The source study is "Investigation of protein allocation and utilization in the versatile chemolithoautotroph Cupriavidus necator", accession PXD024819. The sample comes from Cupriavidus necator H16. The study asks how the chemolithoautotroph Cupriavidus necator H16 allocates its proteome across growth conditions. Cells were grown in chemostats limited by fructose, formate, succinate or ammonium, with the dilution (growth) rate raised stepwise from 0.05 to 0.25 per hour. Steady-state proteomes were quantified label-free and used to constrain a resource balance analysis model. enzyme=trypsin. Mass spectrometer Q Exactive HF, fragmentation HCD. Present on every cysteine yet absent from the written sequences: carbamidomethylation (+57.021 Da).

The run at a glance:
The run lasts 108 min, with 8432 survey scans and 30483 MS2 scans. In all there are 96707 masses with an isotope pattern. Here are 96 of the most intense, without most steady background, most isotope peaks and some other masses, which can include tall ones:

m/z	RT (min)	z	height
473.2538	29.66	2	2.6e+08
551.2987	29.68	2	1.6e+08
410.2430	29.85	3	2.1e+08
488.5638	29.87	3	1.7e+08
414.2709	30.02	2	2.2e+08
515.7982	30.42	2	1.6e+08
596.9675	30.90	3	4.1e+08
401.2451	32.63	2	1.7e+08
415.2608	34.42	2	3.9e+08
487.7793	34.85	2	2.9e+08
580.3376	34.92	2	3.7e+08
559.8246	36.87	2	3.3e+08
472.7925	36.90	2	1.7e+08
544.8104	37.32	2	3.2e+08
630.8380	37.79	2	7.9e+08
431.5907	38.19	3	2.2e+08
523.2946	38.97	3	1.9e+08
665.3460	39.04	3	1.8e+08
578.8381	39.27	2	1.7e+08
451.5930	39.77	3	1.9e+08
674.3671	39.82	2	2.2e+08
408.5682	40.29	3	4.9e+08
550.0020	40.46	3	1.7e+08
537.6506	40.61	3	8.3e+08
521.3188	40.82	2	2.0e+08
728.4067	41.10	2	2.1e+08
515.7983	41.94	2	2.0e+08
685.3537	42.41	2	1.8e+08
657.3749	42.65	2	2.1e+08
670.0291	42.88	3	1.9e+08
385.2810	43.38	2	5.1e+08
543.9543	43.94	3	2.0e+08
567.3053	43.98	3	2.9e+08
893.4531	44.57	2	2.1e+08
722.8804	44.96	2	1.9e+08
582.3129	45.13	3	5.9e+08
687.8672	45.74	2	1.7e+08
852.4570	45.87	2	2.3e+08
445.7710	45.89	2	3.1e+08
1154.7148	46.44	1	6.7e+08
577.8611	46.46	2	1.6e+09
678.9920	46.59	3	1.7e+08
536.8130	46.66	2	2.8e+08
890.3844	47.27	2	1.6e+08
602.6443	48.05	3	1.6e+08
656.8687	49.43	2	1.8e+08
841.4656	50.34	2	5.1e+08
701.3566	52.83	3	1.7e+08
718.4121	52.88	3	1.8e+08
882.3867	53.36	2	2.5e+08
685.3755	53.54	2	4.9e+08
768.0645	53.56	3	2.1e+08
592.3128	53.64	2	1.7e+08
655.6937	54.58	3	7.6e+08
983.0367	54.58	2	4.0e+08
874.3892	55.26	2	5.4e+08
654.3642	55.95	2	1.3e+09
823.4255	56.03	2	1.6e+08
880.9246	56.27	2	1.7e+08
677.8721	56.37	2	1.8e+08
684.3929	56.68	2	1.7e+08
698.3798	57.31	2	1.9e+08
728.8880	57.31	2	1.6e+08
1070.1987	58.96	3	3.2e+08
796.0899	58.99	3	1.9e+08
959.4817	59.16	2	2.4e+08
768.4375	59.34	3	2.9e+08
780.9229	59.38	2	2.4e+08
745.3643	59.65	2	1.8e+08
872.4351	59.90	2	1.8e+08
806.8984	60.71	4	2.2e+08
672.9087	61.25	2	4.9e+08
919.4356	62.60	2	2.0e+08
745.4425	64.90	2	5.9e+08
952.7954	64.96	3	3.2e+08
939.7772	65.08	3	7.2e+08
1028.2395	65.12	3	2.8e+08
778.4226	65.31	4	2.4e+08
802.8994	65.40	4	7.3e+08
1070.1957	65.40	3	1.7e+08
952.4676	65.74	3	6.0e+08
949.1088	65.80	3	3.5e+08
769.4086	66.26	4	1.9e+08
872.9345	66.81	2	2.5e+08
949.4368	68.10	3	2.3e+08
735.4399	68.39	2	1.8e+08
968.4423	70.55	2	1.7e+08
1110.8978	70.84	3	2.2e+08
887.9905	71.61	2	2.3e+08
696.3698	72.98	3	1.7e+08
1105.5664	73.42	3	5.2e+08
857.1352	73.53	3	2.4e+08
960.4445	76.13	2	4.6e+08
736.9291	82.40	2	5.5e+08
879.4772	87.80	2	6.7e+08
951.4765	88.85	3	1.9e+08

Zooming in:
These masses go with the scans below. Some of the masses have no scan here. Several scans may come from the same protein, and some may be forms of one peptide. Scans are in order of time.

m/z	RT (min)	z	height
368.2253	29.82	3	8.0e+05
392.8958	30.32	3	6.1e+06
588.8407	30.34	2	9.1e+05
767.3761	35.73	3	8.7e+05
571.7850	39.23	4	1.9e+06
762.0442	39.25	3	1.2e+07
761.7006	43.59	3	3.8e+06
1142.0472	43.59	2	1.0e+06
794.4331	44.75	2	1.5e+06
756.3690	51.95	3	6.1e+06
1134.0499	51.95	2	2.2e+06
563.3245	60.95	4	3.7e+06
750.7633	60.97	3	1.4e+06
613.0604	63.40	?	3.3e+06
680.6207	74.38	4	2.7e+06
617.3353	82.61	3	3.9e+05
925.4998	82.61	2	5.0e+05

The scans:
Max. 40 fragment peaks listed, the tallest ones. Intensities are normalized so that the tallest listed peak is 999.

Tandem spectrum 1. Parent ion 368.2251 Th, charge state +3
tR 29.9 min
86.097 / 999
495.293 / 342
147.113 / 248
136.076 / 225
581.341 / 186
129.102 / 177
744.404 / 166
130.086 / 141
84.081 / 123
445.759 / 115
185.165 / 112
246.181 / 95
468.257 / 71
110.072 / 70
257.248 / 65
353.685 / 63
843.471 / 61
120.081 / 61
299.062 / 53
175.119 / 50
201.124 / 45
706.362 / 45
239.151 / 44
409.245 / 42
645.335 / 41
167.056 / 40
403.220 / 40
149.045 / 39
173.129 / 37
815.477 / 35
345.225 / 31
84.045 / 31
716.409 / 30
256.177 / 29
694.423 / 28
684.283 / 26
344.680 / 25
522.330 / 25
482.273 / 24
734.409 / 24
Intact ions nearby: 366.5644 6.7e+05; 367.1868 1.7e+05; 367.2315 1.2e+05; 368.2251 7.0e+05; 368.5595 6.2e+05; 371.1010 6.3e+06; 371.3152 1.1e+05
Best candidate: LVRPDIYVK (prob. 0.99)
Protein: D-glycero-beta-D-manno-heptose 1-phosphate adenylyltransferase (hldC, Q0KFD1)
Assigned peaks: 84.081 -> imm(K-NH3); 86.097 -> imm(L/I); 129.102 -> y1-H2O; 130.086 -> y1-NH3; 136.076 -> imm(Y); 147.113 -> y1; 185.165 -> a2; 246.181 -> y2; 256.177 -> int(VR); 409.245 -> y3; 445.759 -> y7^2; 468.257 -> int(VRPD); 482.273 -> int(RPDI); 495.293 -> y8^2; 522.330 -> y4; 581.341 -> b5; 694.423 -> b6; 734.409 -> y6

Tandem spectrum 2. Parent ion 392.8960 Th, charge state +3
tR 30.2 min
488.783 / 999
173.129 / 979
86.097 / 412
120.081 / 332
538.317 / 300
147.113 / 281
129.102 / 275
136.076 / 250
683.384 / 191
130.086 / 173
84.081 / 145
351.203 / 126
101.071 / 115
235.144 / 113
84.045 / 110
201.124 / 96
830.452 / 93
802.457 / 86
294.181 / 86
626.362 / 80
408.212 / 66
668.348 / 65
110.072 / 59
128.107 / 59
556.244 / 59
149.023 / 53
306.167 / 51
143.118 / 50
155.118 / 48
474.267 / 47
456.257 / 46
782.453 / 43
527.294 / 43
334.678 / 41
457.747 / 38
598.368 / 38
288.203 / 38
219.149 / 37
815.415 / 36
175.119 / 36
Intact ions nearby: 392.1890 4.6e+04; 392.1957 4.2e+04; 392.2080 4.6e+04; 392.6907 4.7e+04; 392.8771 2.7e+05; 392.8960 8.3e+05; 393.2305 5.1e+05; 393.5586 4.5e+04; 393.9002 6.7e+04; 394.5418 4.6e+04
Best candidate: TVGRLEAVGFK (prob. 0.99)
Protein: N-acetyltransferase family protein (pat, Q0K5S7)
Assigned peaks: 84.045 -> imm(E-H2O); 84.081 -> imm(K-NH3); 86.097 -> imm(L/I); 120.081 -> imm(F); 129.102 -> y1-H2O; 130.086 -> y1-NH3; 147.113 -> y1; 173.129 -> a2; 201.124 -> b2; 294.181 -> y2; 351.203 -> y3; 456.257 -> int(GRLE); 488.783 -> y9^2; 538.317 -> y10^2

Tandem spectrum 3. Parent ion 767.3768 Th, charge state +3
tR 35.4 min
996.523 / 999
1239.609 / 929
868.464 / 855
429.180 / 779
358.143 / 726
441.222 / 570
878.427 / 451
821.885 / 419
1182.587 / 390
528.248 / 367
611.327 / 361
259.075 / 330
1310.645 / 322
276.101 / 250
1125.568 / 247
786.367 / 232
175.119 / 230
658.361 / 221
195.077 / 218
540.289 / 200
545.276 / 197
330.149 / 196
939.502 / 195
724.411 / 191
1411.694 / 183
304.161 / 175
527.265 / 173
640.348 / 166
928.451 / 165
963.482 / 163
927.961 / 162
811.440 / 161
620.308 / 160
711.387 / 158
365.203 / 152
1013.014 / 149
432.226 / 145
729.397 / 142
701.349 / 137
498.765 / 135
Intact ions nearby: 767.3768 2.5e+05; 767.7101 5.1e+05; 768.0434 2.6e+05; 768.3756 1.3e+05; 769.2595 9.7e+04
Best candidate: QM(+15.99)VAVIACTAGGEGAGSLAVHER (prob. 0.99)
Protein: N-acetyltransferase family protein (pat, Q0K5S7)
Assigned peaks: 175.119 -> y1; 259.075 -> b2-NH3; 276.101 -> b2; 304.161 -> y2; 358.143 -> b3-NH3; 429.180 -> b4-NH3; 441.222 -> y3; 498.765 -> y10^2; 527.265 -> b5-H2O; 528.248 -> b5-NH3; 540.289 -> y4; 545.276 -> b5; 611.327 -> y5; 620.308 -> y13^2; 640.348 -> b6-H2O; 658.361 -> b6; 711.387 -> b7-H2O; 724.411 -> y6; 729.397 -> b7; 786.367 -> y16^2; 811.440 -> y7; 821.885 -> y17^2; 868.464 -> y8; 878.427 -> y18^2; 927.961 -> y19^2; 939.502 -> y9; 963.482 -> y20^2; 996.523 -> y10; 1013.014 -> y21^2; 1125.568 -> y11; 1182.587 -> y12; 1239.609 -> y13; 1310.645 -> y14; 1411.694 -> y15

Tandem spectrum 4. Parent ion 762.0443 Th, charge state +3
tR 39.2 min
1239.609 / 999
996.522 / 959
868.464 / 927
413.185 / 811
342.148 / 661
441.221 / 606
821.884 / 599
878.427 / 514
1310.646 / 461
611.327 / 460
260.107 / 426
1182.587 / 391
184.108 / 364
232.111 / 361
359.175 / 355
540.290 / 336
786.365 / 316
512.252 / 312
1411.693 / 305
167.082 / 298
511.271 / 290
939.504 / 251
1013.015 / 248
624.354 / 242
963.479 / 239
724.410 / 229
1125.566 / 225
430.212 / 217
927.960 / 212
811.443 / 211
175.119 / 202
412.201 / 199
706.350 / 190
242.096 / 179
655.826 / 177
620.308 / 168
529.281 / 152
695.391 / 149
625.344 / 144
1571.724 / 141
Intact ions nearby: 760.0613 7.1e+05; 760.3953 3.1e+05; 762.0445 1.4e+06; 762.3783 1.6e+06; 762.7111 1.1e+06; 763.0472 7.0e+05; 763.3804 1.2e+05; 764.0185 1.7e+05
Relative to scan 3, the neutral mass is about 16.00 Da lighter. Shared peaks include that scan's y14, y15, y16^2, y17^2, y18^2, y19^2, y20^2 and y21^2. Shifted by that mass: scan 3's b2 to 260.107, b5 to 529.281.
Best candidate: QMVAVIACTAGGEGAGSLAVHER (prob. 0.99)
Protein: N-acetyltransferase family protein (pat, Q0K5S7)
Assigned peaks: 175.119 -> y1; 232.111 -> a2; 242.096 -> b2-H2O; 260.107 -> b2; 342.148 -> b3-NH3; 359.175 -> b3; 412.201 -> b4-H2O; 413.185 -> b4-NH3; 430.212 -> b4; 441.221 -> y3; 511.271 -> b5-H2O; 512.252 -> b5-NH3; 529.281 -> b5; 540.290 -> y4; 611.327 -> y5; 620.308 -> y13^2; 624.354 -> b6-H2O; 625.344 -> b6-NH3; 655.826 -> y14^2; 695.391 -> b7-H2O; 706.350 -> y15^2; 724.410 -> y6; 786.365 -> y16^2; 811.443 -> y7; 821.884 -> y17^2; 868.464 -> y8; 878.427 -> y18^2; 927.960 -> y19^2; 939.504 -> y9; 963.479 -> y20^2; 996.522 -> y10; 1013.015 -> y21^2; 1125.566 -> y11; 1182.587 -> y12; 1239.609 -> y13; 1310.646 -> y14; 1411.693 -> y15; 1571.724 -> y16

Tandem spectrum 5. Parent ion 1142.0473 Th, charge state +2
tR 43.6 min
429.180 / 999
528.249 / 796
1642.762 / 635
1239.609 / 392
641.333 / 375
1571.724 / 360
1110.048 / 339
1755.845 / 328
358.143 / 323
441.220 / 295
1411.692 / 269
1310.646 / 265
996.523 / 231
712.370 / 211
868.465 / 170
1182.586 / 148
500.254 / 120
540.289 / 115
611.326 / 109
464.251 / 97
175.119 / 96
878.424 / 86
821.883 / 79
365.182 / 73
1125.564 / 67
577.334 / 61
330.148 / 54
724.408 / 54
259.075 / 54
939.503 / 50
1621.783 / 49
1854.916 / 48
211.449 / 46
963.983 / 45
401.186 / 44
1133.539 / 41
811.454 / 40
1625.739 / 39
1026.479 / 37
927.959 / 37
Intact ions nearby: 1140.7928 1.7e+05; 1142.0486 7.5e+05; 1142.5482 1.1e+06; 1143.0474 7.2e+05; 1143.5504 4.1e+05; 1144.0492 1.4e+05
Against scan 3, the neutral mass is about 17.03 Da lighter. Recurring here: that scan's y11, y12, y13, y14, y15, y17^2, y18^2 and y19^2. Shifted by that mass: scan 3's b2 to 259.075, b5 to 528.249, b6 to 641.333, b7 to 712.370.
Best candidate: (-17.03)-QM(+15.99)VAVIACTAGGEGAGSLAVHER (prob. 0.99)
Protein: N-acetyltransferase family protein (pat, Q0K5S7)
Assigned peaks: 175.119 -> y1; 259.075 -> b2; 330.148 -> a3; 358.143 -> b3; 365.182 -> b4-CH4SO; 401.186 -> a4; 429.180 -> b4; 441.220 -> y3; 464.251 -> b5-CH4SO; 500.254 -> a5; 528.249 -> b5; 540.289 -> y4; 577.334 -> b6-CH4SO; 611.326 -> y5; 641.333 -> b6; 712.370 -> b7; 724.408 -> y6; 821.883 -> y17^2; 868.465 -> y8; 878.424 -> y18^2; 927.959 -> y19^2; 939.503 -> y9; 996.523 -> y10; 1026.479 -> b10-H2O; 1110.048 -> p-CH4SO^2; 1125.564 -> y11; 1133.539 -> p-NH3^2; 1182.586 -> y12; 1239.609 -> y13; 1310.646 -> y14; 1411.692 -> y15; 1571.724 -> y16; 1625.739 -> y17-NH3; 1642.762 -> y17; 1755.845 -> y18; 1854.916 -> y19

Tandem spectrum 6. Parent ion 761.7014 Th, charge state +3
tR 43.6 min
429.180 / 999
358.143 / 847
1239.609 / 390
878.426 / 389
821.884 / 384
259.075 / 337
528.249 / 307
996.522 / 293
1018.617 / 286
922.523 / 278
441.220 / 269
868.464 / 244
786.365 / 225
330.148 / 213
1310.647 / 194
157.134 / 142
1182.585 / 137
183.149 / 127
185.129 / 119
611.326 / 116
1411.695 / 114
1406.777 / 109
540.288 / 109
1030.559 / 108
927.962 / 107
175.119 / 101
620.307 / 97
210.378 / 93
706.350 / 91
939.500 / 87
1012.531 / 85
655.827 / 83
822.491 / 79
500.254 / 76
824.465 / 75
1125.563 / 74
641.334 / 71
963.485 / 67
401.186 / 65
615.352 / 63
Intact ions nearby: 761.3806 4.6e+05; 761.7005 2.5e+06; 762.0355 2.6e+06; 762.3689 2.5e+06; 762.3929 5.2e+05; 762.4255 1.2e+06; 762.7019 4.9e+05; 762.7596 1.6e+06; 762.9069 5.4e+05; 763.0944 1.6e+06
Same neutral mass as scan 5, in a different charge state and at about the same time. Recurring here: scan 5's y11, y12, y13, y14, y15, y17^2, y18^2 and y19^2.
Best candidate: (-17.03)-QM(+15.99)VAVIACTAGGEGAGSLAVHER (prob. 0.99)
Protein: N-acetyltransferase family protein (pat, Q0K5S7)
Assigned peaks: 157.134 -> int(IA-CO); 175.119 -> y1; 185.129 -> int(IA); 259.075 -> b2; 330.148 -> a3; 358.143 -> b3; 401.186 -> a4; 429.180 -> b4; 441.220 -> y3; 500.254 -> a5; 528.249 -> b5; 540.288 -> y4; 611.326 -> y5; 620.307 -> y13^2; 641.334 -> b6; 655.827 -> y14^2; 706.350 -> y15^2; 786.365 -> y16^2; 821.884 -> y17^2; 868.464 -> y8; 878.426 -> y18^2; 927.962 -> y19^2; 939.500 -> y9; 963.485 -> y20^2; 996.522 -> y10; 1125.563 -> y11; 1182.585 -> y12; 1239.609 -> y13; 1310.647 -> y14; 1411.695 -> y15

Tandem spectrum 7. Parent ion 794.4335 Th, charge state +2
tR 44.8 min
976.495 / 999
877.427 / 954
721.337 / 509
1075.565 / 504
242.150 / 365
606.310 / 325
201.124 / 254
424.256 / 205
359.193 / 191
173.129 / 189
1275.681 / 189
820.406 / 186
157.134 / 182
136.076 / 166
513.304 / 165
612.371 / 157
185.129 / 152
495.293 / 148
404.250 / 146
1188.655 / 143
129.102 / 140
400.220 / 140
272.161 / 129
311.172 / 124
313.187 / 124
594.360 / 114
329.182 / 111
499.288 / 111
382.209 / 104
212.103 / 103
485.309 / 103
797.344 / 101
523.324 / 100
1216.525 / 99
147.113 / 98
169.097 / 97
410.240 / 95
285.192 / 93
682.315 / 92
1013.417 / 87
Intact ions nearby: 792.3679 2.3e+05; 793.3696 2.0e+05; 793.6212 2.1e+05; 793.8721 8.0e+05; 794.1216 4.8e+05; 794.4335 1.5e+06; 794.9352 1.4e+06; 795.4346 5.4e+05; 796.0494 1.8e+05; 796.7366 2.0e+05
Best candidate: ALGASLVVGVN(+0.98)SDASVK (prob. 0.99)
Protein: D-glycero-beta-D-manno-heptose 1-phosphate adenylyltransferase (hldC, Q0KFD1)
Assigned peaks: 129.102 -> y1-H2O; 147.113 -> y1; 157.134 -> a2; 173.129 -> int(SL-CO); 185.129 -> b2; 201.124 -> int(SL); 242.150 -> b3; 272.161 -> int(ASL); 285.192 -> a4; 313.187 -> b4; 329.182 -> int(LGAS); 382.209 -> b5-H2O; 400.220 -> b5; 404.250 -> y4; 485.309 -> a6; 495.293 -> b6-H2O; 513.304 -> b6; 594.360 -> b7-H2O; 606.310 -> y6; 612.371 -> b7; 721.337 -> y7; 820.406 -> y8; 877.427 -> y9; 976.495 -> y10; 1075.565 -> y11; 1188.655 -> y12; 1275.681 -> y13

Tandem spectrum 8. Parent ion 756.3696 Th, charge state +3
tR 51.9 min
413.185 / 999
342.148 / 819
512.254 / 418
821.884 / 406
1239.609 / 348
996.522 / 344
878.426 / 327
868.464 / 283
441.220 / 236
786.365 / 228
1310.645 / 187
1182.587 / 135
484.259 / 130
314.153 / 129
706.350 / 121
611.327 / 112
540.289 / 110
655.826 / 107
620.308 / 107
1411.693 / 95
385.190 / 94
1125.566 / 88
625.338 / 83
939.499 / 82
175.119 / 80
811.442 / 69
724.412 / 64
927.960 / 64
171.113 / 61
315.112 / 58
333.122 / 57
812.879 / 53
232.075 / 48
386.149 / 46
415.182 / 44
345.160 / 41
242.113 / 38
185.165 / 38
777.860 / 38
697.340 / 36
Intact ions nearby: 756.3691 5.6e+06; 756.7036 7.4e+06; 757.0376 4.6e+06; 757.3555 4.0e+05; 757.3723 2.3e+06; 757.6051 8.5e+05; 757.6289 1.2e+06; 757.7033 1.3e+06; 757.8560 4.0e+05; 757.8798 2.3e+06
Against scan 5, the neutral mass is about 15.99 Da lighter. The peaks in common include scan 5's y11, y12, y13, y14, y15, y17^2, y18^2 and y19^2. Shifted by that mass: scan 5's b3 to 342.148, b4 to 413.185, b5 to 512.254, b6 to 625.338.
Best candidate: (-17.03)-QMVAVIACTAGGEGAGSLAVHER (prob. 0.99)
Protein: N-acetyltransferase family protein (pat, Q0K5S7)
Assigned peaks: 171.113 -> int(VA); 175.119 -> y1; 232.075 -> int(AC); 314.153 -> a3; 315.112 -> int(ACT-H2O); 333.122 -> int(ACT); 342.148 -> b3; 345.160 -> int(IAC); 385.190 -> a4; 413.185 -> b4; 441.220 -> y3; 484.259 -> a5; 512.254 -> b5; 540.289 -> y4; 611.327 -> y5; 620.308 -> y13^2; 625.338 -> b6; 655.826 -> y14^2; 697.340 -> y15-H2O^2; 706.350 -> y15^2; 724.412 -> y6; 786.365 -> y16^2; 811.442 -> y7; 812.879 -> y17-H2O^2; 821.884 -> y17^2; 868.464 -> y8; 878.426 -> y18^2; 927.960 -> y19^2; 939.499 -> y9; 996.522 -> y10; 1125.566 -> y11; 1182.587 -> y12; 1239.609 -> y13; 1310.645 -> y14; 1411.693 -> y15

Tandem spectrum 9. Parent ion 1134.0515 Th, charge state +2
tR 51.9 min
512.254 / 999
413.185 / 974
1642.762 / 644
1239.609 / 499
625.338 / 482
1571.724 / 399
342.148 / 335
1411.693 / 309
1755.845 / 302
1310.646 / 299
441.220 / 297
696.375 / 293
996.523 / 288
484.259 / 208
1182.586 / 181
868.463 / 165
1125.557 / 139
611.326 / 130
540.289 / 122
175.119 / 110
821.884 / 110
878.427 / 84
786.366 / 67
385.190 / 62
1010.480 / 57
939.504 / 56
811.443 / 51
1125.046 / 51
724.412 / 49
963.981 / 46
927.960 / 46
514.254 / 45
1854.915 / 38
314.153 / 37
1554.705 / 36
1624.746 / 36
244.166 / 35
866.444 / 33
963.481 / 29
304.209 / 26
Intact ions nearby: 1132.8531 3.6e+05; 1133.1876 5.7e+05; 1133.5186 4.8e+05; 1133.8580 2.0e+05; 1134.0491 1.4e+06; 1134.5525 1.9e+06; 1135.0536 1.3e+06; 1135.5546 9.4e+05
Same neutral mass as scan 8, at another charge and at about the same time. Recurring here: scan 8's y12, y13, y14, y15, y16^2, y17^2, y18^2 and y19^2.
Best candidate: (-17.03)-QMVAVIACTAGGEGAGSLAVHER (prob. 0.99)
Protein: N-acetyltransferase family protein (pat, Q0K5S7)
Assigned peaks: 175.119 -> y1; 314.153 -> a3; 342.148 -> b3; 385.190 -> a4; 413.185 -> b4; 441.220 -> y3; 484.259 -> a5; 512.254 -> b5; 540.289 -> y4; 611.326 -> y5; 625.338 -> b6; 696.375 -> b7; 724.412 -> y6; 786.366 -> y16^2; 811.443 -> y7; 821.884 -> y17^2; 868.463 -> y8; 878.427 -> y18^2; 927.960 -> y19^2; 939.504 -> y9; 963.481 -> y20^2; 963.981 -> y20^2 13C; 996.523 -> y10; 1010.480 -> b10-H2O; 1125.046 -> p-H2O^2; 1125.557 -> y11; 1182.586 -> y12; 1239.609 -> y13; 1310.646 -> y14; 1411.693 -> y15; 1554.705 -> y16-NH3; 1571.724 -> y16; 1624.746 -> y17-H2O; 1642.762 -> y17; 1755.845 -> y18; 1854.915 -> y19

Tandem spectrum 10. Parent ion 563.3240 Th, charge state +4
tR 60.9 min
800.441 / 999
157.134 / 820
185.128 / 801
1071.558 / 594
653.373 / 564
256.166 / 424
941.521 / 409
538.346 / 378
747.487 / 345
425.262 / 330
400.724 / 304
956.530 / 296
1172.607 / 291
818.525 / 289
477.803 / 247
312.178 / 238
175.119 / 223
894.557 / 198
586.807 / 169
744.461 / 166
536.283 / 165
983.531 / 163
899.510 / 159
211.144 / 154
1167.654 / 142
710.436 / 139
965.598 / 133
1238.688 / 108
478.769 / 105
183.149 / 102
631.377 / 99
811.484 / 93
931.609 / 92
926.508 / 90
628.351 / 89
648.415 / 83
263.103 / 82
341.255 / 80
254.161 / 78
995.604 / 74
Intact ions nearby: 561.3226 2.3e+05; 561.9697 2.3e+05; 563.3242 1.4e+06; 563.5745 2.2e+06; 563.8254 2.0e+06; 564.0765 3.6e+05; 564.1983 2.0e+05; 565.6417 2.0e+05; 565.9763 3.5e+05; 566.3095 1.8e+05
Best candidate: IAALPRPLVFTN(+0.98)GVFDILHR (prob. 0.98)
Protein: D-glycero-beta-D-manno-heptose 1-phosphate adenylyltransferase (hldC, Q0KFD1)
Assigned peaks: 157.134 -> a2; 175.119 -> y1; 183.149 -> int(LP-CO); 185.128 -> b2; 211.144 -> int(LP); 254.161 -> int(PR); 256.166 -> b3; 263.103 -> int(FD); 312.178 -> y2; 400.724 -> y6^2; 425.262 -> y3; 478.769 -> y8^2; 536.283 -> y9^2; 538.346 -> y4; 586.807 -> y10^2; 653.373 -> y5; 710.436 -> int(PRPLVF); 800.441 -> y6; 899.510 -> y7; 931.609 -> b9; 941.521 -> y16^2; 956.530 -> y8; 1071.558 -> y9; 1172.607 -> y10

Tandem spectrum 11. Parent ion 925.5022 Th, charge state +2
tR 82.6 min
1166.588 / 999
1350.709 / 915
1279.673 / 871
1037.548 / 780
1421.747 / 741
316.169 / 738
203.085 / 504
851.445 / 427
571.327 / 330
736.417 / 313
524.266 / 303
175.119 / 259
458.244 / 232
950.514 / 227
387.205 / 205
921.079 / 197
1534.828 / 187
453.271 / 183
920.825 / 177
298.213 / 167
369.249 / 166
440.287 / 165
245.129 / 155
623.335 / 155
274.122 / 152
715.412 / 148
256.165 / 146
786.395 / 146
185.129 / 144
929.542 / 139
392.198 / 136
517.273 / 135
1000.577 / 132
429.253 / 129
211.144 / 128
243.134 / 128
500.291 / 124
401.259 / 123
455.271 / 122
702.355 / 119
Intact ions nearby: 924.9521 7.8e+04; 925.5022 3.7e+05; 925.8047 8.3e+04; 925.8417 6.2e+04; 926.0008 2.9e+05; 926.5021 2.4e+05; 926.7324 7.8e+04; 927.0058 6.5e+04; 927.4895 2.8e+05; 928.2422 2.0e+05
Best candidate: MALLAALESVDLVAMFR (prob. 0.99)
Protein: D-glycero-beta-D-manno-heptose 1-phosphate adenylyltransferase (hldC, Q0KFD1)
Assigned peaks: 175.119 -> y1; 185.129 -> int(AL); 203.085 -> b2; 243.134 -> int(LE); 256.165 -> int(LAA); 298.213 -> int(ALL); 316.169 -> b3; 369.249 -> int(ALLA); 401.259 -> a4; 429.253 -> b4; 500.291 -> b5; 524.266 -> y4; 571.327 -> b6; 623.335 -> y5; 736.417 -> y6; 851.445 -> y7; 950.514 -> y8; 1037.548 -> y9; 1166.588 -> y10; 1279.673 -> y11; 1350.709 -> y12; 1421.747 -> y13; 1534.828 -> y14

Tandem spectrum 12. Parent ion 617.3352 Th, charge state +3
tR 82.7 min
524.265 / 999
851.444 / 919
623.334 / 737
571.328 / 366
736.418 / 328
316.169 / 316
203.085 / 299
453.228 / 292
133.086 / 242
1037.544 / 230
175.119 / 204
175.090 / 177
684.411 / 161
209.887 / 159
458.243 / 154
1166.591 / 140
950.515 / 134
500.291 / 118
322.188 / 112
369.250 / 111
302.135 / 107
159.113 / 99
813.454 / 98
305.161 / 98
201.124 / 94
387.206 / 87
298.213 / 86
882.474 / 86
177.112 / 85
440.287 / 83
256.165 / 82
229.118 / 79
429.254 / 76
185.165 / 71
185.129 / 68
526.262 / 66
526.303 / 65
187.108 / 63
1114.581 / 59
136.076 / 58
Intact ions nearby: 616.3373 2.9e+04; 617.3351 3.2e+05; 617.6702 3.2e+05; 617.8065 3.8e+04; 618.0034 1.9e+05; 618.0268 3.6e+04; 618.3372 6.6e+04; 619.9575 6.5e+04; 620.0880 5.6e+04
The same neutral mass as scan 11, in a different charge state and at about the same time. Shared peaks include that scan's y1, y4, y5, y6, y7, y8, y9 and y10.
Best candidate: MALLAALESVDLVAMFR (prob. 0.99)
Protein: D-glycero-beta-D-manno-heptose 1-phosphate adenylyltransferase (hldC, Q0KFD1)
Assigned peaks: 159.113 -> int(SV-CO); 175.090 -> a2; 175.119 -> y1; 185.129 -> int(AL); 187.108 -> int(SV); 201.124 -> int(DL-CO); 203.085 -> b2; 229.118 -> int(DL); 256.165 -> int(LAA); 298.213 -> int(ALL); 302.135 -> int(SVD); 305.161 -> y2-NH3; 316.169 -> b3; 322.188 -> y2; 369.250 -> int(ALLA); 429.254 -> b4; 453.228 -> y3; 500.291 -> b5; 524.265 -> y4; 571.328 -> b6; 623.334 -> y5; 684.411 -> b7; 736.418 -> y6; 813.454 -> b8; 851.444 -> y7; 882.474 -> b9-H2O; 950.515 -> y8; 1037.544 -> y9; 1114.581 -> b11; 1166.591 -> y10

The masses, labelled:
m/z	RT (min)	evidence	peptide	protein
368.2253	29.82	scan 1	LVRPDIYVK	hldC
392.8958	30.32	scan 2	TVGRLEAVGFK	pat
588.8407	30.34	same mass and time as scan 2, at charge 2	TVGRLEAVGFK	pat
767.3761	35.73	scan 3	QM(+15.99)VAVIACTAGGEGAGSLAVHER	pat
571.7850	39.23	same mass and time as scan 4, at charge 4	QMVAVIACTAGGEGAGSLAVHER	pat
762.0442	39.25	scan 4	QMVAVIACTAGGEGAGSLAVHER	pat
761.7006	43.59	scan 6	(-17.03)-QM(+15.99)VAVIACTAGGEGAGSLAVHER	pat
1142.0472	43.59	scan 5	(-17.03)-QM(+15.99)VAVIACTAGGEGAGSLAVHER	pat
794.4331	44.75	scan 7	ALGASLVVGVN(+0.98)SDASVK	hldC
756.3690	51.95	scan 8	(-17.03)-QMVAVIACTAGGEGAGSLAVHER	pat
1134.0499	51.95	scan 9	(-17.03)-QMVAVIACTAGGEGAGSLAVHER	pat
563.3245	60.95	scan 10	IAALPRPLVFTN(+0.98)GVFDILHR	hldC
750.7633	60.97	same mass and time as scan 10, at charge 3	IAALPRPLVFTN(+0.98)GVFDILHR	hldC
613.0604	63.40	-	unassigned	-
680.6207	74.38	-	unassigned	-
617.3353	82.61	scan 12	MALLAALESVDLVAMFR	hldC
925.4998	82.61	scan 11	MALLAALESVDLVAMFR	hldC

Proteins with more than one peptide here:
- Scans 1, 7, 10, 11 and 12: 4 peptides of D-glycero-beta-D-manno-heptose 1-phosphate adenylyltransferase (hldC, Q0KFD1). These scans cover residues 23-42, 53-69, 86-102 and 112-120 of its 164 residues.
- Scans 2, 3, 4, 5, 6, 8 and 9: 2 peptides of N-acetyltransferase family protein (pat, Q0K5S7). These scans cover residues 133-155 and 160-170 of its 193 residues.